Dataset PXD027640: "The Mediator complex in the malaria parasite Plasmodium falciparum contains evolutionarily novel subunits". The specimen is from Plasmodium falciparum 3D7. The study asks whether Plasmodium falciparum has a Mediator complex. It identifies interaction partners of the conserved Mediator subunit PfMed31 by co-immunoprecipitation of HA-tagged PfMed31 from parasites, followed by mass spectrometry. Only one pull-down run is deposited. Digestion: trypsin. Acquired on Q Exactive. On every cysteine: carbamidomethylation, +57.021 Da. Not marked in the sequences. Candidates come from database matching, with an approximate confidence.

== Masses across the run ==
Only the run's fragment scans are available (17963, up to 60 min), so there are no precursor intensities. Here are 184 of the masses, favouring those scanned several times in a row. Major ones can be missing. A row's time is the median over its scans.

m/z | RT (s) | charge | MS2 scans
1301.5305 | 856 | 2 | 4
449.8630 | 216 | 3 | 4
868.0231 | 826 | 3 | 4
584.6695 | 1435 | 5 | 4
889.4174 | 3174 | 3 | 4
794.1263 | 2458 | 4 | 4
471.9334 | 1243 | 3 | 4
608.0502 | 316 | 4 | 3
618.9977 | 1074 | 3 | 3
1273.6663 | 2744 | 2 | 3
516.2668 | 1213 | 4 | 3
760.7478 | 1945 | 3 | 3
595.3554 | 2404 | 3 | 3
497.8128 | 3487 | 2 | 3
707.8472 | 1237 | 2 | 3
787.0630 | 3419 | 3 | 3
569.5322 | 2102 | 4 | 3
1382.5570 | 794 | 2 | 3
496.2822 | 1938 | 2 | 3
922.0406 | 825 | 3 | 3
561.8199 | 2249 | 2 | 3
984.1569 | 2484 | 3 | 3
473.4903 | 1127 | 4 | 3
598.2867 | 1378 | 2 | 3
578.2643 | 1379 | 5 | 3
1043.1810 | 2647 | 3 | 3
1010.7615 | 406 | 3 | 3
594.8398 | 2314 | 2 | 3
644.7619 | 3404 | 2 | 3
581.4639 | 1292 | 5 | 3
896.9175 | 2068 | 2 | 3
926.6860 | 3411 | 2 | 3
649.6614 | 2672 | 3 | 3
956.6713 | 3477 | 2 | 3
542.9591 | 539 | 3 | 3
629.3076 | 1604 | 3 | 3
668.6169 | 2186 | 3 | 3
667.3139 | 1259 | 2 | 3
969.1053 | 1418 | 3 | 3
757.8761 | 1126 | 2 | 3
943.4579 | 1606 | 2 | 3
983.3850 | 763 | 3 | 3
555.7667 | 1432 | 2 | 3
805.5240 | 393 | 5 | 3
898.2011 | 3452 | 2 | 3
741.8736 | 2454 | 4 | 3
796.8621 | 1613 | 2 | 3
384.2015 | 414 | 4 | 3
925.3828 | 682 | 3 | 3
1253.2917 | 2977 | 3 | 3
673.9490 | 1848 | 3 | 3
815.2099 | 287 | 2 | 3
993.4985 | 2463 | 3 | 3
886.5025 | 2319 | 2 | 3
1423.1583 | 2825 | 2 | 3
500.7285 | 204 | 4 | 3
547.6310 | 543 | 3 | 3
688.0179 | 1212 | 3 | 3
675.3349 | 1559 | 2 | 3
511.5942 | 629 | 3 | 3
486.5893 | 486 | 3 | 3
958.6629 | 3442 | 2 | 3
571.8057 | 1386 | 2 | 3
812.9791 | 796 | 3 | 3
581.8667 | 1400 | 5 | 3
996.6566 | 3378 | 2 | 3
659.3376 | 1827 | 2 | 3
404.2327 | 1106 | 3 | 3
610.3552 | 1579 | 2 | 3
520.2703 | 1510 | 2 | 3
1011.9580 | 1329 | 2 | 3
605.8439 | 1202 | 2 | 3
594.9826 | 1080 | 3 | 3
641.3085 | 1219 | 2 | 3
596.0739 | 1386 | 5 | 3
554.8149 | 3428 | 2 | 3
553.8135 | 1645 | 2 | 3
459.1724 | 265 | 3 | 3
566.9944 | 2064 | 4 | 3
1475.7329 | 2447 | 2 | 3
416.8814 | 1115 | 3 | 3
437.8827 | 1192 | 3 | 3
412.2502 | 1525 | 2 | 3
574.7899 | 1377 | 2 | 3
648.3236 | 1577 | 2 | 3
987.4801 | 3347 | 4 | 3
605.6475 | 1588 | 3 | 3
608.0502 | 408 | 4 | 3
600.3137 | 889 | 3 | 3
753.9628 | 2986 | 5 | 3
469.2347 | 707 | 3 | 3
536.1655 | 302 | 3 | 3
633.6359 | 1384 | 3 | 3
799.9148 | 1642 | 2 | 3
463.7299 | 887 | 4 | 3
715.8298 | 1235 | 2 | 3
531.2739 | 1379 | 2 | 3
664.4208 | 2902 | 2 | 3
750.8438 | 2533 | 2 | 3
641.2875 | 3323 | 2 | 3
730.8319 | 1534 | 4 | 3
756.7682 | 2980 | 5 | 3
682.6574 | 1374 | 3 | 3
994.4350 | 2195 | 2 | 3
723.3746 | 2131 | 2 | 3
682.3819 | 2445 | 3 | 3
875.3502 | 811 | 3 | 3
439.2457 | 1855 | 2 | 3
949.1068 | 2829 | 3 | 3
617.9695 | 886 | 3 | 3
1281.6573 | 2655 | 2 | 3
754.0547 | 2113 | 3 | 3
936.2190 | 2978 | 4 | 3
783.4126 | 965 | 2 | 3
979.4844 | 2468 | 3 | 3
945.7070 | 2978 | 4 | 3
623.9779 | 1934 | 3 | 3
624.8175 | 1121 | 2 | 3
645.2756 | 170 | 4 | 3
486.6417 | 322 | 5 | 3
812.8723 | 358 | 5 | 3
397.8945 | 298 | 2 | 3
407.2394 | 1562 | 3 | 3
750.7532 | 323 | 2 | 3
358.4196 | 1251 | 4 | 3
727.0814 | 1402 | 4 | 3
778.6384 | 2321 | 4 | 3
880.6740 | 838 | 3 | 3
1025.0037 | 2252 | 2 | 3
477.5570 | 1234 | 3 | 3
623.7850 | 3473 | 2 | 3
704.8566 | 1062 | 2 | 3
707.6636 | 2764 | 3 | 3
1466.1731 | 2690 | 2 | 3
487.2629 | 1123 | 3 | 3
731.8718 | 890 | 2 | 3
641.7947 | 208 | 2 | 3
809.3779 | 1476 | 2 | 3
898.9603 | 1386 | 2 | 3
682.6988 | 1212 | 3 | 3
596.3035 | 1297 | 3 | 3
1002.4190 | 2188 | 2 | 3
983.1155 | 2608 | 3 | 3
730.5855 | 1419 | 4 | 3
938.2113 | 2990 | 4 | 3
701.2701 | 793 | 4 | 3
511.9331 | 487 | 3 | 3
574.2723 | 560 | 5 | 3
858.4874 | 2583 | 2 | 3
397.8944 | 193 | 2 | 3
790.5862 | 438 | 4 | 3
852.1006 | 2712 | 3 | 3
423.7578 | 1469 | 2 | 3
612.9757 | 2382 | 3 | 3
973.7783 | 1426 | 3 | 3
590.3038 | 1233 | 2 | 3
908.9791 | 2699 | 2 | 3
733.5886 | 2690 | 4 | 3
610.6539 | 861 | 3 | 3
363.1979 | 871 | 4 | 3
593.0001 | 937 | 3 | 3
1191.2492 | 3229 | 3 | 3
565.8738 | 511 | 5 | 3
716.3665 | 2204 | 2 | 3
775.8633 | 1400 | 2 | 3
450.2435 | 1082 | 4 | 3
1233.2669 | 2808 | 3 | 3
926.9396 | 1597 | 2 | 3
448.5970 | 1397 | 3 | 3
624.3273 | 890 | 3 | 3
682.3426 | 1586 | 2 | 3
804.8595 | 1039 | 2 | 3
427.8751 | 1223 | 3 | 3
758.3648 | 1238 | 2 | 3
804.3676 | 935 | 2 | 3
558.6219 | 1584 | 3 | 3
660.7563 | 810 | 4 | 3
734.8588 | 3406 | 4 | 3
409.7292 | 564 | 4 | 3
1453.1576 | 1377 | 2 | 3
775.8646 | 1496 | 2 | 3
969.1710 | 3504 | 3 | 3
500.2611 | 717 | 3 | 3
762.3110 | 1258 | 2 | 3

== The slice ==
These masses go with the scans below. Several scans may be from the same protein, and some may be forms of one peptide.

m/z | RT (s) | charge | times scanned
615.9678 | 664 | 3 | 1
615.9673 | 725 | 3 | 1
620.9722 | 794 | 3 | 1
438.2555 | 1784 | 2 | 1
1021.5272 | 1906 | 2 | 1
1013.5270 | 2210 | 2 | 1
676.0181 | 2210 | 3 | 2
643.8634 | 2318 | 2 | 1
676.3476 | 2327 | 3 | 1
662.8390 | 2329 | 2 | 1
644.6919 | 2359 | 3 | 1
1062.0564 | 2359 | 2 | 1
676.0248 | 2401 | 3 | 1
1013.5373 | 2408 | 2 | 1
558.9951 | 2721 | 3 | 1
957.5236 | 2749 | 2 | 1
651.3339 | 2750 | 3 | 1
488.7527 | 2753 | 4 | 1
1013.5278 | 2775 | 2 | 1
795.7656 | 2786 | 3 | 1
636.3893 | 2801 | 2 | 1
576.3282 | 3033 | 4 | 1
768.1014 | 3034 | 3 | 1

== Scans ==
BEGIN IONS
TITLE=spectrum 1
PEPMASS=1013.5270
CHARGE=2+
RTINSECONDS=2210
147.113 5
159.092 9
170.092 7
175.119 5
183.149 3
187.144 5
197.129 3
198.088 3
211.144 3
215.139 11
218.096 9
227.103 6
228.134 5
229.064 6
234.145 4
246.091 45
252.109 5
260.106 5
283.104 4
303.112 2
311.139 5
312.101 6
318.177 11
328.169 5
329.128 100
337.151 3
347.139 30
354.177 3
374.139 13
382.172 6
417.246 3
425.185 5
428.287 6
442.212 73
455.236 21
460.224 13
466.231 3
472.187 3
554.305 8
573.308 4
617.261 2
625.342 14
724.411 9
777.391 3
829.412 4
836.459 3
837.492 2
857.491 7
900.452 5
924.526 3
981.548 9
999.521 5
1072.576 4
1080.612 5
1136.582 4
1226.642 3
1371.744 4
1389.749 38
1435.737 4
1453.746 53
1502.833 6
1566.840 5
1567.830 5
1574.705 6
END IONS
Interpreted peaks:
147.11: y1 +K
318.18: y3 +NG
455.24: y4 +H
554.31: y5 +V
625.34: y6 +A
724.41: y7 +V
837.49: y8 +I
924.53: y9 +S
981.55: y10 +G
1080.61: y11 +V
1453.75: y14 +PEM(+15.99)
1566.84: y15 +I
246.09: b2 +NM
347.14: b3 +T
460.22: b4 +I
573.31: b5 +I
1389.75: y14-CH4SO
1435.74: y14-H2O
1502.83: y15-CH4SO
229.06: b2-NH3
329.13: b3-H2O
442.21: b4-H2O
218.10: a2
183.15: internal IP-CO
187.14: internal TI-CO
197.13: internal TI-H2O
211.14: internal IP
215.14: internal TI
227.10: internal PE
252.11: internal HN
374.14: internal PEM(+15.99)
617.26: internal PEM(+15.99)VGS
Possible peptides:
- NMTIIPEM(+15.99)VGSIVAVHNGK [secure]
Source protein: 40S ribosomal protein S19 (PF3D7_1317800, C0H5C2)

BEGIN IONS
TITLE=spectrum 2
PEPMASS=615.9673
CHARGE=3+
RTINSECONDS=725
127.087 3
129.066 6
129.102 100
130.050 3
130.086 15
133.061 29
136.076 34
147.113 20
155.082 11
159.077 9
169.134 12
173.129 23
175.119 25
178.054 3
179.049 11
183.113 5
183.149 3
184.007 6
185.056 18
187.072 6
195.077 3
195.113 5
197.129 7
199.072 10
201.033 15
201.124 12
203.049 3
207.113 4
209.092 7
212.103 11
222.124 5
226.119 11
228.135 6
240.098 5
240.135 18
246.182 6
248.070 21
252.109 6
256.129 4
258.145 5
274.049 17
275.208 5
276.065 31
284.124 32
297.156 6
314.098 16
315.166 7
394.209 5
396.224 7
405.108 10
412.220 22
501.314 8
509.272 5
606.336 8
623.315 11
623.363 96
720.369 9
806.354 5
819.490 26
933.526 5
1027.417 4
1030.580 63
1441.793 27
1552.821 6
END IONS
Interpreted peaks:
175.12: y1 +R
623.36: y5
819.49: y7 +PV
933.53: y8 +N
1030.58: y9 +P
1441.79: y13
276.07: b2 +N(+0.98)C
405.11: b3 +E
1027.42: b9
606.34: y5-NH3
1552.82: y14-H2O
248.07: a2
284.12: internal EPG
297.16: internal GEK-H2O
315.17: internal GEK
412.22: internal PGEK
509.27: internal PGEKP
623.32: internal PGEKPN
Possible peptides:
- N(+0.98)CEPGEKPNPVPTHLR [probable]
Source protein: 40S ribosomal protein S19 (PF3D7_1317800, C0H5C2)

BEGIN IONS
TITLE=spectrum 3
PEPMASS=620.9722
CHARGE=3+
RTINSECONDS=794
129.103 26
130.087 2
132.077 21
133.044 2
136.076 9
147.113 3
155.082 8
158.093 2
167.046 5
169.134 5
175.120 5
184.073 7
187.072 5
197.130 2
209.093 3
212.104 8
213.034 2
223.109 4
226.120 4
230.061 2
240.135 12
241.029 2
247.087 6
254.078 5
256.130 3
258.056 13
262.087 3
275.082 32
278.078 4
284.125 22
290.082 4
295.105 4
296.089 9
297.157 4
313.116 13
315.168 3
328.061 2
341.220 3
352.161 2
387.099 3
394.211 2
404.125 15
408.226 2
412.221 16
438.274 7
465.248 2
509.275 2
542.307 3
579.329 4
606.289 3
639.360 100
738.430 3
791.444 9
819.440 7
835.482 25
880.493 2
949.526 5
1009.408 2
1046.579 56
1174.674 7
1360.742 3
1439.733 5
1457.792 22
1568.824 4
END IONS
Interpreted peaks:
175.12: y1 +R
542.31: y4 +TH(+15.99)L
639.36: y5 +P
738.43: y6 +V
835.48: y7 +P
949.53: y8 +N
1046.58: y9 +P
1174.67: y10 +K
1360.74: y12 +GE
1457.79: y13 +P
275.08: b2 +NC
404.13: b3 +E
158.09: y1-NH3
579.33: y10-NH3^2
1568.82: y14-H2O
258.06: b2-NH3
387.10: b3-NH3
1009.41: b9-NH3
247.09: a2
155.08: internal PG
169.13: internal PV-CO
187.07: internal GE
197.13: internal PV
212.10: internal PN
262.09: internal CE-CO
284.13: internal EPG
290.08: internal CE
297.16: internal GEK-H2O
315.17: internal GEK
352.16: internal PTH(+15.99)
408.23: internal PNPV
412.22: internal PGEK
465.25: internal PTH(+15.99)L
509.28: internal PGEKP
133.04: C(cam) immonium
Possible peptides:
- NCEPGEKPNPVPTH(+15.99)LR [favoured]
Source protein: 40S ribosomal protein S19 (PF3D7_1317800, C0H5C2), if the peptide is right

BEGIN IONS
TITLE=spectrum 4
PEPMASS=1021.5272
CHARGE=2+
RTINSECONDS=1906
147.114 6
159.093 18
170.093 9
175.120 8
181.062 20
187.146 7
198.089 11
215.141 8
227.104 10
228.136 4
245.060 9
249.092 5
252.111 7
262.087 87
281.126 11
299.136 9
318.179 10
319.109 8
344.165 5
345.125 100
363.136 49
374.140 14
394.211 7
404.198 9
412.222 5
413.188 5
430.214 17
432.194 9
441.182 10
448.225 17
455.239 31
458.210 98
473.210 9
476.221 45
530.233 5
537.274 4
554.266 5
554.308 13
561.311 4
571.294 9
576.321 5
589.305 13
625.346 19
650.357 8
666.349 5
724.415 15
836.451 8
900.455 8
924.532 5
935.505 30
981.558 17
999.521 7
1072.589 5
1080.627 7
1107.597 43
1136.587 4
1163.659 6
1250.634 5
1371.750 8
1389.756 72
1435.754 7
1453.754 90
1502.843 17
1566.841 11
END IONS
Against scan 1, the neutral mass is about 16.00 Da heavier. Shared peaks include scan 1's y5, y6, y7, y9, y10, y11, y14 and y15. Shifted by that mass: scan 1's b2 to 262.09, b3 to 363.14, b4 to 476.22, b5 to 589.31.
Interpreted peaks:
147.11: y1 +K
318.18: y3 +NG
455.24: y4 +H
554.31: y5 +V
625.35: y6 +A
724.42: y7 +V
924.53: y9 +SI
981.56: y10 +G
1080.63: y11 +V
1453.75: y14 +PEM(+15.99)
1566.84: y15 +I
262.09: b2 +NM(+15.99)
363.14: b3 +T
476.22: b4 +I
589.31: b5 +I
1163.66: y12-CH4SO
1389.76: y14-CH4SO
1435.75: y14-H2O
1502.84: y15-CH4SO
198.09: b2-CH4SO
245.06: b2-NH3
299.14: b3-CH4SO
345.13: b3-H2O
412.22: b4-CH4SO
458.21: b4-H2O
571.29: b5-H2O
448.23: a4
561.31: a5
187.15: internal TI-CO
215.14: internal TI
227.10: internal PE
249.09: internal M(+15.99)T
252.11: internal HN
374.14: internal PEM(+15.99)
473.21: internal PEM(+15.99)V
530.23: internal PEM(+15.99)VG
Possible peptides:
- NM(+15.99)TIIPEM(+15.99)VGSIVAVHNGK [secure]
Source protein: 40S ribosomal protein S19 (PF3D7_1317800, C0H5C2)

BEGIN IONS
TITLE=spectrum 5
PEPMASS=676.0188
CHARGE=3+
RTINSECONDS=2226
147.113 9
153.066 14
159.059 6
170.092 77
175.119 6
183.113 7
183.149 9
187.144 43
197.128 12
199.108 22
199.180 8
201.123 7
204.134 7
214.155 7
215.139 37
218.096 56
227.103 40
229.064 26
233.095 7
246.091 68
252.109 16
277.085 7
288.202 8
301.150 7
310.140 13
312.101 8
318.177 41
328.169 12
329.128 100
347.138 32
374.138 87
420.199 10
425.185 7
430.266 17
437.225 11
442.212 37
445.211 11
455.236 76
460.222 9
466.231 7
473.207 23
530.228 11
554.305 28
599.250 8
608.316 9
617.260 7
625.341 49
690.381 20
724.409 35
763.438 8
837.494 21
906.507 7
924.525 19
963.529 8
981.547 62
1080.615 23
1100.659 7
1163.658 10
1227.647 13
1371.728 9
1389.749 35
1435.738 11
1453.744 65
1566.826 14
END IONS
Same neutral mass as scan 1, at another charge and at about the same time. Recurring here: that scan's y6, y7, y8, y9, y10, y11, y14 and y15.
Interpreted peaks:
147.11: y1 +K
204.13: y2 +G
318.18: y3 +N
455.24: y4 +H
554.31: y5 +V
625.34: y6 +A
724.41: y7 +V
837.49: y8 +I
924.53: y9 +S
981.55: y10 +G
1080.62: y11 +V
1227.65: y12 +M(+15.99)
1453.74: y14 +PE
1566.83: y15 +I
246.09: b2 +NM
347.14: b3 +T
460.22: b4 +I
301.15: y3-NH3
437.23: y4-H2O
608.32: y6-NH3
906.51: y9-H2O
963.53: y10-H2O
1163.66: y12-CH4SO
1389.75: y14-CH4SO
1435.74: y14-H2O
229.06: b2-NH3
329.13: b3-H2O
442.21: b4-H2O
218.10: a2
183.11: internal SI-H2O
187.14: internal TI-CO
197.13: internal TI-H2O
199.11: internal PE-CO
201.12: internal SI
215.14: internal TI
227.10: internal PE
233.10: internal MT
252.11: internal HN
277.09: internal EM(+15.99)
374.14: internal PEM(+15.99)
473.21: internal PEM(+15.99)V
530.23: internal PEM(+15.99)VG
617.26: internal PEM(+15.99)VGS
Possible peptides:
- NMTIIPEM(+15.99)VGSIVAVHNGK [secure]
Source protein: 40S ribosomal protein S19 (PF3D7_1317800, C0H5C2)

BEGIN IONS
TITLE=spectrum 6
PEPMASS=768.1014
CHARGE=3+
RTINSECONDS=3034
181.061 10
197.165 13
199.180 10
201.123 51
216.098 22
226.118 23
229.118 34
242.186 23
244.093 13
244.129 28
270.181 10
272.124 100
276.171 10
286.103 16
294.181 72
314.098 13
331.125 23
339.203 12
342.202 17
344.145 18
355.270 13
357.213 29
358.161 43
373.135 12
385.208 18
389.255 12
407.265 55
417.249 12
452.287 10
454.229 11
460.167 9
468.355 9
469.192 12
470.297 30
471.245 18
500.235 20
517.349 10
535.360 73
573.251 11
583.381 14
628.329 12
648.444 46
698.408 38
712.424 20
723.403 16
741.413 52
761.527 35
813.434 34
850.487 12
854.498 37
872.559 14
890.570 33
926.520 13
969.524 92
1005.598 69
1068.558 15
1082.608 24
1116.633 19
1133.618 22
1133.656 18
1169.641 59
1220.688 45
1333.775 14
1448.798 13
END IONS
Interpreted peaks:
294.18: y2 +FK
407.27: y3 +L
535.36: y4 +K
648.44: y5 +I
761.53: y6 +L
890.57: y7 +E
1005.60: y8 +D
1133.66: y9 +Q
1220.69: y10 +S
1333.78: y11 +L
1448.80: y12 +D
272.12: b3 +GVD
385.21: b4 +L
500.24: b5 +D
628.33: b6 +K
741.41: b7 +L
854.50: b8 +L
969.52: b9 +D
1082.61: b10 +L
1169.64: b11 +S
276.17: y2-H2O
389.26: y3-H2O
517.35: y4-H2O
872.56: y7-H2O
1116.63: y9-NH3
723.40: b7-H2O
244.13: a3
357.21: a4
201.12: internal LS
216.10: internal SQ
229.12: internal DL
242.19: internal KL
244.09: internal QD
331.13: internal SQD
342.20: internal LLD
344.15: internal DLD
355.27: internal KLL
358.16: internal DEL
373.14: internal QDE
460.17: internal SQDE
468.36: internal LIKL
470.30: internal LDKL
471.25: internal DELI
Possible peptides:
- GVDLDKLLDLSQDELIKLFK [secure]
Source protein: 40S ribosomal protein S19 (PF3D7_1317800, C0H5C2)

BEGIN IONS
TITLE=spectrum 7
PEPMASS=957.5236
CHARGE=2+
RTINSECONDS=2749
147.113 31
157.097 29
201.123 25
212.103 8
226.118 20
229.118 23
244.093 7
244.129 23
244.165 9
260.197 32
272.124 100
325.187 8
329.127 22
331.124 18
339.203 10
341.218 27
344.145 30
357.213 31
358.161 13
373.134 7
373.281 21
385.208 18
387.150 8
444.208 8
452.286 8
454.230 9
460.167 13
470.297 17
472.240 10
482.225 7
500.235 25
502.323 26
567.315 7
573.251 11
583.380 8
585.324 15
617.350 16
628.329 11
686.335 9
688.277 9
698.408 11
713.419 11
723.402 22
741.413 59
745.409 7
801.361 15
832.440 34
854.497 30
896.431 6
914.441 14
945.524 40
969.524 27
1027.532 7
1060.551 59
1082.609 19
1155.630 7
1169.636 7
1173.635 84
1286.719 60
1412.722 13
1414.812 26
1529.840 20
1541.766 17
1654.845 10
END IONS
Against scan 6, this peptide measures about 388.25 Da lighter. Shared peaks include scan 6's b4, b5, b6, b7, b8, b9, b10 and b11. Moved by the same mass: that scan's y4 to 147.11 (y1 here), y5 to 260.20 (y2 here), y6 to 373.28 (y3 here), y7 to 502.32 (y4 here), y8 to 617.35 (y5 here).
Interpreted peaks:
147.11: y1 +K
260.20: y2 +I
373.28: y3 +L
502.32: y4 +E
617.35: y5 +D
745.41: y6 +Q
832.44: y7 +S
945.52: y8 +L
1060.55: y9 +D
1173.64: y10 +L
1286.72: y11 +L
1414.81: y12 +K
1529.84: y13 +D
157.10: b2 +GV
272.12: b3 +D
385.21: b4 +L
500.24: b5 +D
628.33: b6 +K
741.41: b7 +L
854.50: b8 +L
969.52: b9 +D
1082.61: b10 +L
1169.64: b11 +S
585.32: b11^2
1412.72: b13 +QD
1541.77: b14 +E
1654.85: b15 +L
1155.63: y10-H2O
482.23: b5-H2O
723.40: b7-H2O
244.13: a3
357.21: a4
472.24: a5
713.42: a7
201.12: internal LS
229.12: internal DL
244.09: internal QD
331.12: internal SQD
344.15: internal DLD
358.16: internal DEL
373.13: internal QDE
444.21: internal DLSQ
460.17: internal SQDE
470.30: internal LDKL
Possible peptides:
- GVDLDKLLDLSQDELIK [secure]
Source protein: 40S ribosomal protein S19 (PF3D7_1317800, C0H5C2)

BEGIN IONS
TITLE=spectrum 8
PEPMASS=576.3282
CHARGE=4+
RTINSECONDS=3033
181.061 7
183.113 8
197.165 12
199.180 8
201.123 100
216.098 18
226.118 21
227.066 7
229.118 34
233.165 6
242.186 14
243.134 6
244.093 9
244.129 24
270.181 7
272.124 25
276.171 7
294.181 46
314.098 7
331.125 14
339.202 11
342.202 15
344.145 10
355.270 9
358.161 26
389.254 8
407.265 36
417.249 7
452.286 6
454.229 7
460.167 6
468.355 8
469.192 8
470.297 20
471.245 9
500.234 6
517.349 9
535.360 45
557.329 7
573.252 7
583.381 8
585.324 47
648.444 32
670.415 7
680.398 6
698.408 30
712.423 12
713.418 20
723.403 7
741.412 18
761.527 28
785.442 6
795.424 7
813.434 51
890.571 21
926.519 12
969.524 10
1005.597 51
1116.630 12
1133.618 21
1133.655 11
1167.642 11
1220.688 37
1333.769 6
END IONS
Same neutral mass as scan 6, in a different charge state and at about the same time. Recurring here: scan 6's y4, y5, y6, y7, y8, y9, y10 and y11.
Interpreted peaks:
294.18: y2 +FK
407.27: y3 +L
535.36: y4 +K
648.44: y5 +I
761.53: y6 +L
890.57: y7 +E
1005.60: y8 +D
1133.66: y9 +Q
1220.69: y10 +S
1333.77: y11 +L
272.12: b3 +GVD
500.23: b5 +LD
741.41: b7 +KL
969.52: b9 +LD
585.32: b11^2 +LS
276.17: y2-H2O
389.25: y3-H2O
517.35: y4-H2O
1116.63: y9-NH3
723.40: b7-H2O
244.13: a3
713.42: a7
183.11: internal LS-H2O
201.12: internal LS
216.10: internal SQ
229.12: internal DL
242.19: internal KL
243.13: internal EL
244.09: internal QD
331.13: internal SQD
342.20: internal LLD
344.15: internal DLD
355.27: internal KLL
358.16: internal DEL
460.17: internal SQDE
468.36: internal LIKL
470.30: internal LDKL
471.25: internal DELI
Possible peptides:
- GVDLDKLLDLSQDELIKLFK [secure]
Source protein: 40S ribosomal protein S19 (PF3D7_1317800, C0H5C2)

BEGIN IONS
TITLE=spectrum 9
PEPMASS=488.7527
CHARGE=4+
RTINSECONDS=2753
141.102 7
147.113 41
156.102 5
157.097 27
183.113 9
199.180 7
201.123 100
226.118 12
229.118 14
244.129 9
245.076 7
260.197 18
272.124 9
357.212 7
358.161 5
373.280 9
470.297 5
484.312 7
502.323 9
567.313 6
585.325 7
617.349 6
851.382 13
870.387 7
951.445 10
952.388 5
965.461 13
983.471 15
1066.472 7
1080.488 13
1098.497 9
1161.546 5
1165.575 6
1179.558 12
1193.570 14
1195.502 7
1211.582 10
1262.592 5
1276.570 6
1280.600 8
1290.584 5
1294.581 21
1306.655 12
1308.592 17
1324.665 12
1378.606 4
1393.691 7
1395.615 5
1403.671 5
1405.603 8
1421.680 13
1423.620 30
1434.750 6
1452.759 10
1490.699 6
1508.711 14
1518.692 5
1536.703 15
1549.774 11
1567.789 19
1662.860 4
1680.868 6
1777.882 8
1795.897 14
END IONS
Compared with scan 7, the neutral mass is about 37.95 Da heavier. Recurring here: scan 7's b2, b3, b11^2, y1, y2, y3 and y4. Moved by the same mass: that scan's y7 to 870.39, y8 to 983.47, y9 to 1098.50, y10 to 1211.58, y11 to 1324.67.
Interpreted peaks:
147.11: y1 +K
260.20: y2 +I
373.28: y3 +L
502.32: y4 +E
870.39: y7 +SQD(+37.95)
983.47: y8 +L
1098.50: y9 +D
1211.58: y10 +L
1324.67: y11 +L
1452.76: y12 +K
1567.79: y13 +D
1680.87: y14 +L
1795.90: y15 +D
157.10: b2 +GV
272.12: b3 +D
585.33: b11^2
484.31: y4-H2O
965.46: y8-H2O
1080.49: y9-H2O
1193.57: y10-H2O
1306.66: y11-H2O
1434.75: y12-H2O
1549.77: y13-H2O
1662.86: y14-H2O
1777.88: y15-H2O
244.13: a3
183.11: internal LS-H2O
201.12: internal LS
229.12: internal DL
357.21: internal LDK
470.30: internal LDKL
Possible peptides:
- GVDLDKLLDLSQDELIK and a calcium ion in place of two protons (+37.947 Da), position not fixed by the fragments [probable]
Source protein: 40S ribosomal protein S19 (PF3D7_1317800, C0H5C2)

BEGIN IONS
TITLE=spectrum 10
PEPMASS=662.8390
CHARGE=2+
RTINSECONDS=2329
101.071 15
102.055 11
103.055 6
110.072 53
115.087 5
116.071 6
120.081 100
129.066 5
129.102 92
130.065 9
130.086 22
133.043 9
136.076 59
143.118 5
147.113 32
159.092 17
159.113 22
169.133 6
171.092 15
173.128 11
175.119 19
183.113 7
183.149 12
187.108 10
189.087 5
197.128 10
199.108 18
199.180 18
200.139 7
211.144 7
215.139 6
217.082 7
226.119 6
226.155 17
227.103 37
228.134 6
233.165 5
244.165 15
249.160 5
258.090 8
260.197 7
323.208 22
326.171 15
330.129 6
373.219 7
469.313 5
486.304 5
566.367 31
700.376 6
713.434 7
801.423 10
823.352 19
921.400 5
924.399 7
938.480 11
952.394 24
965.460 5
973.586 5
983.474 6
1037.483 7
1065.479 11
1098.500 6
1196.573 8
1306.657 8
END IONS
Relative to scan 9, the neutral mass is about 627.32 Da lighter. Recurring here: scan 9's y1, y2, y8 and y9.
Interpreted peaks:
147.11: y1 +K
260.20: y2 +I
983.47: y8
1098.50: y9 +D
823.35: b7
952.39: b8 +E
1065.48: b9 +L
129.10: y1-H2O
130.09: y1-NH3
965.46: y8-H2O
199.18: a2
924.40: a8
1037.48: a9
101.07: Q immonium
102.06: E immonium
Possible peptides:
- LLDLSQDELIK and a calcium ion in place of two protons (+37.947 Da), position not fixed by the fragments [probable]
Source protein: 40S ribosomal protein S19 (PF3D7_1317800, C0H5C2)

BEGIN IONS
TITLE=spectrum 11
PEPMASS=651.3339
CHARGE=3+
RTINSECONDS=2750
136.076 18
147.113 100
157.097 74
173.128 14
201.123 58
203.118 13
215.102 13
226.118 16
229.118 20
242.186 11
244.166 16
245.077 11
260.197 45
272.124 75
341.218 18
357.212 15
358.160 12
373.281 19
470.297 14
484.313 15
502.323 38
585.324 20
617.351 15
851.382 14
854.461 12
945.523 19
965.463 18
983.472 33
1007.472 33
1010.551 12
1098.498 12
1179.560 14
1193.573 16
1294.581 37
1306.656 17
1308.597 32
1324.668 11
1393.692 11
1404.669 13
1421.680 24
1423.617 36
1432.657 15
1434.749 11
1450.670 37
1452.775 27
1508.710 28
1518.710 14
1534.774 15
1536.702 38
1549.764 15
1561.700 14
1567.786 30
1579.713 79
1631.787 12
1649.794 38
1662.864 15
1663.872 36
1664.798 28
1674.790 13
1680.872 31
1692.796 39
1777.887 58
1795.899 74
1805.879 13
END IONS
Same neutral mass as scan 9, at another charge and at about the same time. A modification may sit on another residue here, which would move the fragments between the two sites. Shared peaks include that scan's y2, y3, y4, y9, y11, y13, y14 and y15.
Interpreted peaks:
147.11: y1 +K
260.20: y2 +I
373.28: y3 +L
502.32: y4 +E
617.35: y5 +D
945.52: y8 +LSQ
1098.50: y9 +D(+37.95)
1324.67: y11 +LL
1567.79: y13 +DK
1680.87: y14 +L
1795.90: y15 +D
157.10: b2 +GV
272.12: b3 +D
1007.47: b9
1450.67: b13
1579.71: b14 +E
1692.80: b15 +L
1805.88: b16 +I
242.19: y2-H2O
484.31: y4-H2O
1193.57: y10-H2O
1306.66: y11-H2O
1434.75: y12-H2O
1549.76: y13-H2O
1662.86: y14-H2O
1777.89: y15-H2O
1432.66: b13-H2O
1561.70: b14-H2O
1674.79: b15-H2O
1664.80: a15
173.13: internal LS-CO
201.12: internal LS
215.10: internal VD
229.12: internal DL
245.08: internal DE
357.21: internal LDK
358.16: internal DEL
470.30: internal LDKL
Possible peptides:
- GVDLDKLLDLSQDELIK with a calcium ion in place of two protons (+37.947 Da); the site is not settled [probable]
Source protein: 40S ribosomal protein S19 (PF3D7_1317800, C0H5C2)

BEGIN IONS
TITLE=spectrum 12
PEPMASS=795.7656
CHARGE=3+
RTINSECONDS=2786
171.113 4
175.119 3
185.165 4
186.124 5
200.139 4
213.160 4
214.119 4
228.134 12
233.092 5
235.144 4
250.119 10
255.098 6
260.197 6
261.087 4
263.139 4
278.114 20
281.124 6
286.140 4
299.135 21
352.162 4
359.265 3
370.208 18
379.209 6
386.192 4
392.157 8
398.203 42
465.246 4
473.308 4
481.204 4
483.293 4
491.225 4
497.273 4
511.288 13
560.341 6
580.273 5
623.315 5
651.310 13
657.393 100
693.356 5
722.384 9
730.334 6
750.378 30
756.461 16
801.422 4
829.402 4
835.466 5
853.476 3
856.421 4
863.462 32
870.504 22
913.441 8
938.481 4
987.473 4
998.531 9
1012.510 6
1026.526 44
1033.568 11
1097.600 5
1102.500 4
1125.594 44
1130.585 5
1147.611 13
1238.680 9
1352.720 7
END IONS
Interpreted peaks:
260.20: y2 +IK
359.27: y3 +V
473.31: y4 +N
560.34: y5 +S
657.39: y6 +P
756.46: y7 +V
870.50: y8 +N
1033.57: y9 +Y
1147.61: y10 +N
171.11: b2 +GI
286.14: b3 +D
651.31: b6 +IDH
750.38: b7 +V
863.46: b8 +L
1026.53: b9 +Y
1125.59: b10 +V
1238.68: b11 +I
1352.72: b12 +N
853.48: y8-NH3
1130.59: y10-NH3
623.32: a6
722.38: a7
835.47: a8
998.53: a9
1097.60: a10
185.17: internal VL-CO
186.12: internal NV-CO
200.14: internal IN-CO
213.16: internal VL
214.12: internal NV
228.13: internal IN
235.14: internal YV-CO
250.12: internal NY-CO
263.14: internal YV
278.11: internal NY
281.12: internal PSN-H2O
299.14: internal PSN
352.16: internal DHV
392.16: internal NYN
398.20: internal NVPS
465.25: internal IDHV
481.20: internal DIDH
491.23: internal NYNV
511.29: internal PSNVI
Possible peptides:
- GIDIDHVLYVINYNVPSNVIK [secure]
Source protein: ATP-dependent RNA helicase DRS1, putative (PF3D7_1251500, A0A144A382)

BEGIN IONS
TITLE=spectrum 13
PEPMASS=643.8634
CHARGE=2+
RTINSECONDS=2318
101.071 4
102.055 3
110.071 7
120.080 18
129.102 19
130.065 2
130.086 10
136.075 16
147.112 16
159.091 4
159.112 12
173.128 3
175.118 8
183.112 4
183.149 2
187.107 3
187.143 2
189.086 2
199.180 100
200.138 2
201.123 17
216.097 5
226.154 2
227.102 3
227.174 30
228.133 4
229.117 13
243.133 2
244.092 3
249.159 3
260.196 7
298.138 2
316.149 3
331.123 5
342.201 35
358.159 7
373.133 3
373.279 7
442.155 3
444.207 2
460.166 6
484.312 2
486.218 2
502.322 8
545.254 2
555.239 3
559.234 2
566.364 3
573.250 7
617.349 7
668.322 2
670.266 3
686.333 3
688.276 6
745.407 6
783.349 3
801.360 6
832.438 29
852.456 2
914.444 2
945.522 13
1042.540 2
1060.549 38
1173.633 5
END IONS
Against scan 10, this peptide measures about 37.95 Da lighter. The peaks in common include scan 10's y1 and y2. Shifted by that mass: that scan's b8 to 914.44, y8 to 945.52, y9 to 1060.55.
Interpreted peaks:
147.11: y1 +K
260.20: y2 +I
373.28: y3 +L
502.32: y4 +E
617.35: y5 +D
745.41: y6 +Q
832.44: y7 +S
945.52: y8 +L
1060.55: y9 +D
1173.63: y10 +L
227.17: b2 +LL
342.20: b3 +D
914.44: b8
129.10: y1-H2O
130.09: y1-NH3
484.31: y4-H2O
1042.54: y9-H2O
199.18: a2
173.13: internal LS-CO
183.11: internal LS-H2O
201.12: internal LS
216.10: internal SQ
229.12: internal LD
243.13: internal EL
244.09: internal QD
298.14: internal DLS-H2O
316.15: internal DLS
331.12: internal SQD
358.16: internal DEL
373.13: internal QDE
444.21: internal DLSQ
460.17: internal SQDE
486.22: internal QDEL
101.07: Q immonium
102.06: E immonium
Possible peptides:
- LLDLSQDELIK [secure]
Source protein: 40S ribosomal protein S19 (PF3D7_1317800, C0H5C2)

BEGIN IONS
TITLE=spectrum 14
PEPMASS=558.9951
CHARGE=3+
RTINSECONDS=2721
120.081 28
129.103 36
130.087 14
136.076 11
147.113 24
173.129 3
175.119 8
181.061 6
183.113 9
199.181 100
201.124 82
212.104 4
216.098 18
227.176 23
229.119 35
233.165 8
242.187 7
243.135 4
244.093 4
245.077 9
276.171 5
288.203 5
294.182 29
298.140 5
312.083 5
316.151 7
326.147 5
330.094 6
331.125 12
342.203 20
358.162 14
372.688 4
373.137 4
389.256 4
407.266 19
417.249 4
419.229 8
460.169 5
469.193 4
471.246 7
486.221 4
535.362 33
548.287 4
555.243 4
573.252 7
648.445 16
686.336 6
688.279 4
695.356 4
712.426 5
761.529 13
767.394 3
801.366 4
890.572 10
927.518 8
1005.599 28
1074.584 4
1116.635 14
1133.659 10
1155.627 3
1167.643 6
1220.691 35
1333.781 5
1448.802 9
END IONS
Relative to scan 13, this peptide measures about 388.25 Da heavier. Recurring here: that scan's b2, b3 and y1. Shifted by that mass: that scan's y2 to 648.45 (y5 here), y3 to 761.53 (y6 here), y4 to 890.57 (y7 here), y5 to 1005.60 (y8 here), y6 to 1133.66 (y9 here).
Interpreted peaks:
147.11: y1 +K
294.18: y2 +F
407.27: y3 +L
535.36: y4 +K
648.45: y5 +I
761.53: y6 +L
890.57: y7 +E
1005.60: y8 +D
1133.66: y9 +Q
1220.69: y10 +S
1333.78: y11 +L
1448.80: y12 +D
227.18: b2 +LL
342.20: b3 +D
129.10: y1-H2O
130.09: y1-NH3
276.17: y2-H2O
389.26: y3-H2O
1116.64: y9-NH3
767.39: b7-H2O
199.18: a2
173.13: internal LS-CO
183.11: internal LS-H2O
201.12: internal LS
216.10: internal SQ
229.12: internal LD
242.19: internal IK
243.14: internal EL
244.09: internal QD
245.08: internal DE
298.14: internal DLS-H2O
316.15: internal DLS
331.13: internal SQD
358.16: internal DEL
373.14: internal QDE
460.17: internal SQDE
471.25: internal DELI
486.22: internal QDEL
120.08: F immonium
Possible peptides:
- LLDLSQDELIKLFK [secure]
Source protein: 40S ribosomal protein S19 (PF3D7_1317800, C0H5C2)

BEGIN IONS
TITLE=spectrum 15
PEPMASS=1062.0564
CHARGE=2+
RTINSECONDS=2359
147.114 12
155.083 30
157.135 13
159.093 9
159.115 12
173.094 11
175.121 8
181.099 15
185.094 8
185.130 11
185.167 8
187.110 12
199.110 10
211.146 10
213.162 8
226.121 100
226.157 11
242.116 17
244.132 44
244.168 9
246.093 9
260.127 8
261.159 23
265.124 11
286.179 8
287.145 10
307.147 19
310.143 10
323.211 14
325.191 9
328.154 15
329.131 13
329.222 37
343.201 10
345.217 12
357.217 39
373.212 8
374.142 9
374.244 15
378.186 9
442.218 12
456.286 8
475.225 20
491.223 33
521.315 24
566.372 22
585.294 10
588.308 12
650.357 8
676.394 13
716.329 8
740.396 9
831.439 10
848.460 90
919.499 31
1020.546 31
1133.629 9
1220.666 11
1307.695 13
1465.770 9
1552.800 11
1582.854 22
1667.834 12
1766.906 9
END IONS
Interpreted peaks:
147.11: y1 +K
261.16: y2 +N
374.24: y3 +L
521.32: y4 +F
650.36: y5 +E
848.46: y7 +PT
919.50: y8 +A
1020.55: y9 +T
1133.63: y10 +I
1220.67: y11 +S
1307.70: y12 +S
1465.77: y14 +GT
1552.80: y15 +S
1667.83: y16 +D
1766.91: y17 +V
173.09: b2 +AT
244.13: b3 +A
357.22: b4 +I
456.29: b5 +V
831.44: y7-NH3
155.08: b2-H2O
226.12: b3-H2O
329.22: a4
157.14: internal AI-CO
181.10: internal PT-H2O
185.13: internal AI
185.17: internal IV-CO
199.11: internal PT
213.16: internal IV
286.18: internal TAI
310.14: internal PTE-H2O
328.15: internal PTE
373.21: internal SITA
475.23: internal PTEF
588.31: internal PTEFL
Possible peptides:
- ATAIVDSGTSSITAPTEFLNK [probable]
Source protein: Plasmepsin I (PMI, Q7KQM4)

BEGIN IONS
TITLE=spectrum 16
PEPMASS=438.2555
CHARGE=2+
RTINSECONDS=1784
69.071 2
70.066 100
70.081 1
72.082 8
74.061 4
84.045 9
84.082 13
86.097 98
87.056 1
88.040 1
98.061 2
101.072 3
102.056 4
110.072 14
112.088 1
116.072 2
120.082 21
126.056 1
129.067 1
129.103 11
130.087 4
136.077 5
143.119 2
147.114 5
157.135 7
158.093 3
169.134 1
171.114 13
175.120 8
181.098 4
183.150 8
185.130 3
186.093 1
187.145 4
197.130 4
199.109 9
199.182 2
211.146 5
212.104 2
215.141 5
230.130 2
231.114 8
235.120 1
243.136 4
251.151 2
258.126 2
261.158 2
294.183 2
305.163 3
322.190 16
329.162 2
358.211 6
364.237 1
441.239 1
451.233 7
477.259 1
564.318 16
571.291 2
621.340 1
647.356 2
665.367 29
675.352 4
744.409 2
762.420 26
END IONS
Interpreted peaks:
175.12: y1 +R
322.19: y2 +F
451.23: y3 +E
564.32: y4 +L
665.37: y5 +T
762.42: y6 +P
211.15: b2 +LP
158.09: y1-NH3
305.16: y2-NH3
647.36: y5-H2O
744.41: y6-H2O
294.18: b3-H2O
183.15: a2
171.11: internal PT-CO
181.10: internal PT-H2O
187.15: internal TL-CO
197.13: internal TL-H2O
199.11: internal PT
215.14: internal TL
243.14: internal LE
441.24: internal PTLE
70.07: P immonium
74.06: T immonium
84.05: E-H2O immonium
86.10: L/I immonium
102.06: E immonium
112.09: R-NH3 immonium
120.08: F immonium
Possible peptides:
- LPTLEFR [probable]
Source protein: Plasmepsin I (PMI, Q7KQM4)

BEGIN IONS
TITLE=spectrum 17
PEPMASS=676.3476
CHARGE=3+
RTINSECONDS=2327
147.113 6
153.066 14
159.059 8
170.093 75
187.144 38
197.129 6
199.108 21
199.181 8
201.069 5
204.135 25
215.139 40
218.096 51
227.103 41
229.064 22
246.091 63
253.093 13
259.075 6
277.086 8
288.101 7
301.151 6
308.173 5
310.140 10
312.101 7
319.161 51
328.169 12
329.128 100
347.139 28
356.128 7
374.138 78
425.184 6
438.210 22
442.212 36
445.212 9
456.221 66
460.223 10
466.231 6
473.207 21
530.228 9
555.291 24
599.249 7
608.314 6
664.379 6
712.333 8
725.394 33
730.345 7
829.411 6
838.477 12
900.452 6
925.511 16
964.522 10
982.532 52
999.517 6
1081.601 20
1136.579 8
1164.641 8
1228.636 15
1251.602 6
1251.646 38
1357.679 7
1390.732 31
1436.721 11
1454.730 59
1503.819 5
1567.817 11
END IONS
Relative to scan 1, the neutral mass is about 0.98 Da heavier. Recurring here: scan 1's b2, b3, b4 and y1. Moved by the same mass: that scan's y3 to 319.16, y4 to 456.22, y5 to 555.29, y7 to 725.39, y8 to 838.48.
Interpreted peaks:
147.11: y1 +K
204.14: y2 +G
319.16: y3 +N(+0.98)
456.22: y4 +H
555.29: y5 +V
725.39: y7 +VA
838.48: y8 +I
925.51: y9 +S
982.53: y10 +G
1081.60: y11 +V
1228.64: y12 +M(+15.99)
1357.68: y13 +E
1454.73: y14 +P
1567.82: y15 +I
246.09: b2 +NM
347.14: b3 +T
460.22: b4 +I
301.15: y3-H2O
438.21: y4-H2O
964.52: y10-H2O
1164.64: y12-CH4SO
1390.73: y14-CH4SO
1436.72: y14-H2O
1503.82: y15-CH4SO
229.06: b2-NH3
329.13: b3-H2O
442.21: b4-H2O
218.10: a2
187.14: internal TI-CO
197.13: internal TI-H2O
199.11: internal PE-CO
215.14: internal TI
227.10: internal PE
253.09: internal HN(+0.98)
259.08: internal EM(+15.99)-H2O
277.09: internal EM(+15.99)
308.17: internal AVH
356.13: internal PEM(+15.99)-H2O
374.14: internal PEM(+15.99)
473.21: internal PEM(+15.99)V
530.23: internal PEM(+15.99)VG
Possible peptides:
- NMTIIPEM(+15.99)VGSIVAVHN(+0.98)GK [secure]
Source protein: 40S ribosomal protein S19 (PF3D7_1317800, C0H5C2)

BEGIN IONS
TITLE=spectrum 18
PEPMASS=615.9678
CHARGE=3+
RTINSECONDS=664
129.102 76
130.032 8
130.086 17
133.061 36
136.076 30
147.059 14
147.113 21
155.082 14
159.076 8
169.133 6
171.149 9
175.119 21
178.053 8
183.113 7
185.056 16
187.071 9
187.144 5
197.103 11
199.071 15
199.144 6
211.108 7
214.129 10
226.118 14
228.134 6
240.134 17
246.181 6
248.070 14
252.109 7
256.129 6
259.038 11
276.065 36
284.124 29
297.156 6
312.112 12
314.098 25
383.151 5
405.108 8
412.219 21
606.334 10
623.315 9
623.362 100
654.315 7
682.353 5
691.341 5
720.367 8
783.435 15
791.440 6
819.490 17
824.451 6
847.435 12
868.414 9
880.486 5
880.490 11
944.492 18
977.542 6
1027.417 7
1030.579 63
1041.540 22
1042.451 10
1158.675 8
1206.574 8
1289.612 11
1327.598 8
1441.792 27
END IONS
Same precursor as scan 2. Shared peaks include that scan's b2, b3, b9, y1, y5, y7, y9 and y13.
Interpreted peaks:
175.12: y1 +R
623.36: y5
819.49: y7 +PV
1030.58: y9 +PN
1158.68: y10 +K
1441.79: y13 +PGE
276.07: b2 +N(+0.98)C
405.11: b3 +E
1027.42: b9
606.33: y5-NH3
259.04: b2-NH3
248.07: a2
284.12: internal EPG
412.22: internal PGEK
623.32: internal PGEKPN
Possible peptides:
- N(+0.98)CEPGEKPNPVPTHLR [probable]
Source protein: 40S ribosomal protein S19 (PF3D7_1317800, C0H5C2)

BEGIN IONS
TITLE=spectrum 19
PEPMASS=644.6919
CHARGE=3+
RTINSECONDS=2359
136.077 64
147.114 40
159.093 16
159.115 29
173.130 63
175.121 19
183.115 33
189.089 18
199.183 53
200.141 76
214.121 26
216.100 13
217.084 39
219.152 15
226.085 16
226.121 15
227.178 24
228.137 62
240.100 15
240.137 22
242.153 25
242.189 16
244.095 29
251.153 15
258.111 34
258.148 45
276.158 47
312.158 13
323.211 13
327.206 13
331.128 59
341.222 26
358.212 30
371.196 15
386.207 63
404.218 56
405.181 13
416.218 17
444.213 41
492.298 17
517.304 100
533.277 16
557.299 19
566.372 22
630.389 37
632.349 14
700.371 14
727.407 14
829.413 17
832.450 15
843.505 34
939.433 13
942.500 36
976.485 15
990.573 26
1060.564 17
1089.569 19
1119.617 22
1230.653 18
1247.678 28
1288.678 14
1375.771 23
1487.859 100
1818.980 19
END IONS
Interpreted peaks:
147.11: y1 +K
276.16: y2 +E
404.22: y3 +Q
517.30: y4 +I
630.39: y5 +I
843.51: y7 +VN
990.57: y8 +F
1119.62: y9 +E
1247.68: y10 +Q
1375.77: y11 +K
1818.98: y15
444.21: b4
557.30: b5 +L
942.50: b8 +KQE
1089.57: b9 +F
258.15: y2-H2O
386.21: y3-H2O
727.41: y6-NH3
1230.65: y10-NH3
183.12: b2-H2O
312.16: b3-H2O
173.13: a2
416.22: a4
189.09: internal SE-CO
199.18: internal II-CO
200.14: internal NL-CO
214.12: internal VN
216.10: internal EN-CO
217.08: internal SE
226.09: internal EN-H2O
227.18: internal II
228.14: internal NL
240.10: internal QE-H2O
242.15: internal IQ
242.19: internal LK
244.10: internal EN
258.11: internal QE
327.21: internal VNI
331.13: internal SEN
341.22: internal NII
371.20: internal IQE
405.18: internal QEF
533.28: internal KQEF
Possible peptides:
- ISENLKQEFVNIIQEK [probable]
Source protein: ATP-dependent RNA helicase DRS1, putative (PF3D7_1251500, A0A144A382)

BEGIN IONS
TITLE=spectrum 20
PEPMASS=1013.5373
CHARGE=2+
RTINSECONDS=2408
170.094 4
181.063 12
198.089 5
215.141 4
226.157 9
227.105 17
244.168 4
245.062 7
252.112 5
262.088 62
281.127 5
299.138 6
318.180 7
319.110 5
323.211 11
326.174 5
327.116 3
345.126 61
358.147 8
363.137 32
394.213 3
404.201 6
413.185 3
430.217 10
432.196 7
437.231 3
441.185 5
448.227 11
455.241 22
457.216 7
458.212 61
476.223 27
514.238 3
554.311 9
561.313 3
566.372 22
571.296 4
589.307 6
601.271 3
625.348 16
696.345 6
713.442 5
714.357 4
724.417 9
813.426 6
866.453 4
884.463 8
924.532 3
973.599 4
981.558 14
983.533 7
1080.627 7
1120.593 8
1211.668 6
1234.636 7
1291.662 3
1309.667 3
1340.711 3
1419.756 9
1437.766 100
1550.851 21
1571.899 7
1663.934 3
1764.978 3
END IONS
The same precursor as scan 1, but 3 min later. A modification may sit on another residue here, which would move the fragments between the two sites. The peaks in common include that scan's y3, y4, y5, y6, y7, y9, y10 and y11.
Interpreted peaks:
318.18: y3 +NGK
455.24: y4 +H
554.31: y5 +V
625.35: y6 +A
724.42: y7 +V
924.53: y9 +SI
981.56: y10 +G
1080.63: y11 +V
1211.67: y12 +M
1340.71: y13 +E
1437.77: y14 +P
1550.85: y15 +I
1663.93: y16 +I
1764.98: y17 +T
262.09: b2 +NM(+15.99)
363.14: b3 +T
476.22: b4 +I
589.31: b5 +I
437.23: y4-H2O
1419.76: y14-H2O
198.09: b2-CH4SO
245.06: b2-NH3
299.14: b3-CH4SO
345.13: b3-H2O
458.21: b4-H2O
571.30: b5-H2O
448.23: a4
561.31: a5
215.14: internal TI
227.11: internal PE
252.11: internal HN
358.15: internal PEM
457.22: internal PEMV
514.24: internal PEMVG
601.27: internal PEMVGS
Possible peptides:
- NM(+15.99)TIIPEMVGSIVAVHNGK [probable]
Source protein: 40S ribosomal protein S19 (PF3D7_1317800, C0H5C2)

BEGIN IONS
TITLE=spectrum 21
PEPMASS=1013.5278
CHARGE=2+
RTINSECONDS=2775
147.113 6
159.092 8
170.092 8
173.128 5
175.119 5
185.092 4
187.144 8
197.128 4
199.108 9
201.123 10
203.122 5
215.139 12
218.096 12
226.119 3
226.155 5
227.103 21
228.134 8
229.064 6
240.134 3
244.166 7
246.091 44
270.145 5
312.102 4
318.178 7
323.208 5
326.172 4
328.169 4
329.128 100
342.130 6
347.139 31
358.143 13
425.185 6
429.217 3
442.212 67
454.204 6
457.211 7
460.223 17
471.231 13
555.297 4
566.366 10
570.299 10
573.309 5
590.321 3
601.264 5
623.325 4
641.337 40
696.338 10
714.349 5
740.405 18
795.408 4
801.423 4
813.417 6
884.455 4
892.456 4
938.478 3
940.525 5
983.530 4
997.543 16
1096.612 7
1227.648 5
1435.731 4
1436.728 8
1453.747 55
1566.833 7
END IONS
The same precursor as scan 1, but 9 min later. A modification may sit on another residue here, which would move the fragments between the two sites. Recurring here: that scan's b2, b3, b4, b5, y1, y3, y14 and y15.
Interpreted peaks:
147.11: y1 +K
318.18: y3 +NG
471.23: y4 +H(+15.99)
570.30: y5 +V
641.34: y6 +A
740.41: y7 +V
940.53: y9 +SI
997.54: y10 +G
1096.61: y11 +V
1227.65: y12 +M
1453.75: y14 +PE
1566.83: y15 +I
246.09: b2 +NM
347.14: b3 +T
460.22: b4 +I
573.31: b5 +I
454.20: y4-NH3
1435.73: y14-H2O
1436.73: y14-NH3
229.06: b2-NH3
329.13: b3-H2O
442.21: b4-H2O
555.30: b5-H2O
218.10: a2
173.13: internal SI-CO
187.14: internal TI-CO
197.13: internal TI-H2O
199.11: internal PE-CO
201.12: internal SI
215.14: internal TI
227.10: internal PE
358.14: internal PEM
457.21: internal PEMV
601.26: internal PEMVGS
Possible peptides:
- NMTIIPEMVGSIVAVH(+15.99)NGK [secure]
Source protein: 40S ribosomal protein S19 (PF3D7_1317800, C0H5C2)

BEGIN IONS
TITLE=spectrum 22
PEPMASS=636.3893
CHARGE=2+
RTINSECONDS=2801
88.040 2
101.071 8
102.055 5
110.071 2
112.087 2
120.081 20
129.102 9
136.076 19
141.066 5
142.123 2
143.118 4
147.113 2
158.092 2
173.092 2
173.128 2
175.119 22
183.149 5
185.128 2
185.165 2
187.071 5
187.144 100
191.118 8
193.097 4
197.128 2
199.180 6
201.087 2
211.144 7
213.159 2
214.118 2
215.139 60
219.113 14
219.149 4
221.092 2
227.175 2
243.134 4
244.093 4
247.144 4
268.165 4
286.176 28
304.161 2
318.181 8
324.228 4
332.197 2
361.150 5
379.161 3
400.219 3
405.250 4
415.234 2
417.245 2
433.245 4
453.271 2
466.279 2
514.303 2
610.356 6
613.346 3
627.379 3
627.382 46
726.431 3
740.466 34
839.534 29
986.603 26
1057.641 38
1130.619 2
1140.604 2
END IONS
Interpreted peaks:
175.12: y1 +R
304.16: y2 +E
417.25: y3 +L
627.38: y5 +PI
740.47: y6 +L
839.53: y7 +V
986.60: y8 +F
1057.64: y9 +A
215.14: b2 +TL
286.18: b3 +A
433.25: b4 +F
158.09: y1-NH3
400.22: y3-NH3
610.36: y5-NH3
197.13: b2-H2O
268.17: b3-H2O
415.23: b4-H2O
514.30: b5-H2O
187.14: a2
405.25: a4
183.15: internal LP-CO
185.13: internal LA
185.17: internal VL-CO
191.12: internal AF-CO
199.18: internal IL-CO
211.14: internal LP
213.16: internal VL
219.11: internal AF
219.15: internal FV-CO
227.18: internal IL
243.13: internal LE
247.14: internal FV
318.18: internal AFV
324.23: internal LPI
332.20: internal LAF
453.27: internal PILE
102.06: E immonium
112.09: R-NH3 immonium
120.08: F immonium
Possible peptides:
- TLAFVLPILER [secure]
Source protein: ATP-dependent RNA helicase DRS1, putative (PF3D7_1251500, A0A144A382)

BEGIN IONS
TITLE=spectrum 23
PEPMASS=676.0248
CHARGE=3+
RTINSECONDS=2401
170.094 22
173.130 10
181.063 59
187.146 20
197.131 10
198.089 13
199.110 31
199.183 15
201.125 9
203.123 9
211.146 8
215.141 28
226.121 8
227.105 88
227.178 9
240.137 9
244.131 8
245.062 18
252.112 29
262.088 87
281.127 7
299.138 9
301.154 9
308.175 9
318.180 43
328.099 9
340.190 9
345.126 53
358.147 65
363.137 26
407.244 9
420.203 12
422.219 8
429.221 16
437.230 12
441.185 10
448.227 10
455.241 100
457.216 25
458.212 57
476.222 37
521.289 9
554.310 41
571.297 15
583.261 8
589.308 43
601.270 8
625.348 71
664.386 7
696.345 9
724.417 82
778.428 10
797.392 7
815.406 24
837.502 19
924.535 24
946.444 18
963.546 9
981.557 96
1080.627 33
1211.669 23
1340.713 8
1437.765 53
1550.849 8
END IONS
Same neutral mass as scan 20, at another charge and at about the same time. Shared peaks include that scan's y7, y9, y10, y11, y12, y13, y14 and y15.
Interpreted peaks:
318.18: y3 +NGK
455.24: y4 +H
554.31: y5 +V
625.35: y6 +A
724.42: y7 +V
837.50: y8 +I
924.54: y9 +S
981.56: y10 +G
1080.63: y11 +V
1211.67: y12 +M
1340.71: y13 +E
1437.77: y14 +P
1550.85: y15 +I
262.09: b2 +NM(+15.99)
363.14: b3 +T
476.22: b4 +I
589.31: b5 +I
815.41: b7 +PE
946.44: b8 +M
301.15: y3-NH3
437.23: y4-H2O
963.55: y10-H2O
198.09: b2-CH4SO
245.06: b2-NH3
299.14: b3-CH4SO
345.13: b3-H2O
458.21: b4-H2O
571.30: b5-H2O
797.39: b7-H2O
448.23: a4
173.13: internal SI-CO
187.15: internal TI-CO
197.13: internal TI-H2O
199.11: internal PE-CO
199.18: internal II-CO
201.13: internal SI
211.15: internal IP
215.14: internal TI
226.12: internal VGS-H2O
227.11: internal PE
227.18: internal II
244.13: internal VGS
252.11: internal HN
308.18: internal AVH
340.19: internal IPE
358.15: internal PEM
407.24: internal VAVH
422.22: internal AVHN
457.22: internal PEMV
601.27: internal PEMVGS
Possible peptides:
- NM(+15.99)TIIPEMVGSIVAVHNGK [probable]
Source protein: 40S ribosomal protein S19 (PF3D7_1317800, C0H5C2)

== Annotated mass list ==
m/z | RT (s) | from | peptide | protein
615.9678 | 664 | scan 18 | N(+0.98)CEPGEKPNPVPTHLR | 40S ribosomal protein S19 (C0H5C2)
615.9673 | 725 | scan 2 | N(+0.98)CEPGEKPNPVPTHLR | 40S ribosomal protein S19 (C0H5C2)
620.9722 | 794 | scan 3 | NCEPGEKPNPVPTH(+15.99)LR (uncertain) | 40S ribosomal protein S19 (C0H5C2), if the peptide is right
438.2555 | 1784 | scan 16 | LPTLEFR | PMI
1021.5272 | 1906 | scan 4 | NM(+15.99)TIIPEM(+15.99)VGSIVAVHNGK | 40S ribosomal protein S19 (C0H5C2)
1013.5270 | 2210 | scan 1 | NMTIIPEM(+15.99)VGSIVAVHNGK | 40S ribosomal protein S19 (C0H5C2)
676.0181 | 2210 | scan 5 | NMTIIPEM(+15.99)VGSIVAVHNGK | 40S ribosomal protein S19 (C0H5C2)
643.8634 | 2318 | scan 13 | LLDLSQDELIK | 40S ribosomal protein S19 (C0H5C2)
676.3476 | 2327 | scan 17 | NMTIIPEM(+15.99)VGSIVAVHN(+0.98)GK | 40S ribosomal protein S19 (C0H5C2)
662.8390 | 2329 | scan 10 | LLDLSQDELIK with a calcium ion in place of two protons (+37.947 Da); the site is not settled | 40S ribosomal protein S19 (C0H5C2)
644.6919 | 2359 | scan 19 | ISENLKQEFVNIIQEK | ATP-dependent RNA helicase DRS1, putative (A0A144A382)
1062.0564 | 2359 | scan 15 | ATAIVDSGTSSITAPTEFLNK | PMI
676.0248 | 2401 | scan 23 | NM(+15.99)TIIPEMVGSIVAVHNGK | 40S ribosomal protein S19 (C0H5C2)
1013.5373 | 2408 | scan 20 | NM(+15.99)TIIPEMVGSIVAVHNGK | 40S ribosomal protein S19 (C0H5C2)
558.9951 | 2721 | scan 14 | LLDLSQDELIKLFK | 40S ribosomal protein S19 (C0H5C2)
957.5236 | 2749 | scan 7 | GVDLDKLLDLSQDELIK | 40S ribosomal protein S19 (C0H5C2)
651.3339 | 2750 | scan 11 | GVDLDKLLDLSQDELIK with a calcium ion in place of two protons (+37.947 Da); the site is not settled | 40S ribosomal protein S19 (C0H5C2)
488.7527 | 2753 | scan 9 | GVDLDKLLDLSQDELIK and a calcium ion in place of two protons (+37.947 Da), position not fixed by the fragments | 40S ribosomal protein S19 (C0H5C2)
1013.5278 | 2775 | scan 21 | NMTIIPEMVGSIVAVH(+15.99)NGK | 40S ribosomal protein S19 (C0H5C2)
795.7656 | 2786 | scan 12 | GIDIDHVLYVINYNVPSNVIK | ATP-dependent RNA helicase DRS1, putative (A0A144A382)
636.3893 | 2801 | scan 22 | TLAFVLPILER | ATP-dependent RNA helicase DRS1, putative (A0A144A382)
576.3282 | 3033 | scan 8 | GVDLDKLLDLSQDELIKLFK | 40S ribosomal protein S19 (C0H5C2)
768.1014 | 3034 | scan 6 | GVDLDKLLDLSQDELIKLFK | 40S ribosomal protein S19 (C0H5C2)

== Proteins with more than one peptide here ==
- Scans 1, 2, 4, 5, 6, 7, 8, 9, 10, 11, 13, 14, 17, 18, 20, 21 and 23: 6 peptides of 40S ribosomal protein S19 (PF3D7_1317800, C0H5C2). These scans cover residues 19-38 and 66-100 of its 145 residues. Scan 3 may belong here too.
- Scans 12, 19 and 22: 3 peptides of ATP-dependent RNA helicase DRS1, putative (PF3D7_1251500, A0A144A382). These scans cover residues 138-148, 356-371 and 449-469 of its 705 residues.
- Scans 15 and 16: 2 peptides of Plasmepsin I (PMI, Q7KQM4). These scans cover residues 332-352 and 377-383 of its 452 residues.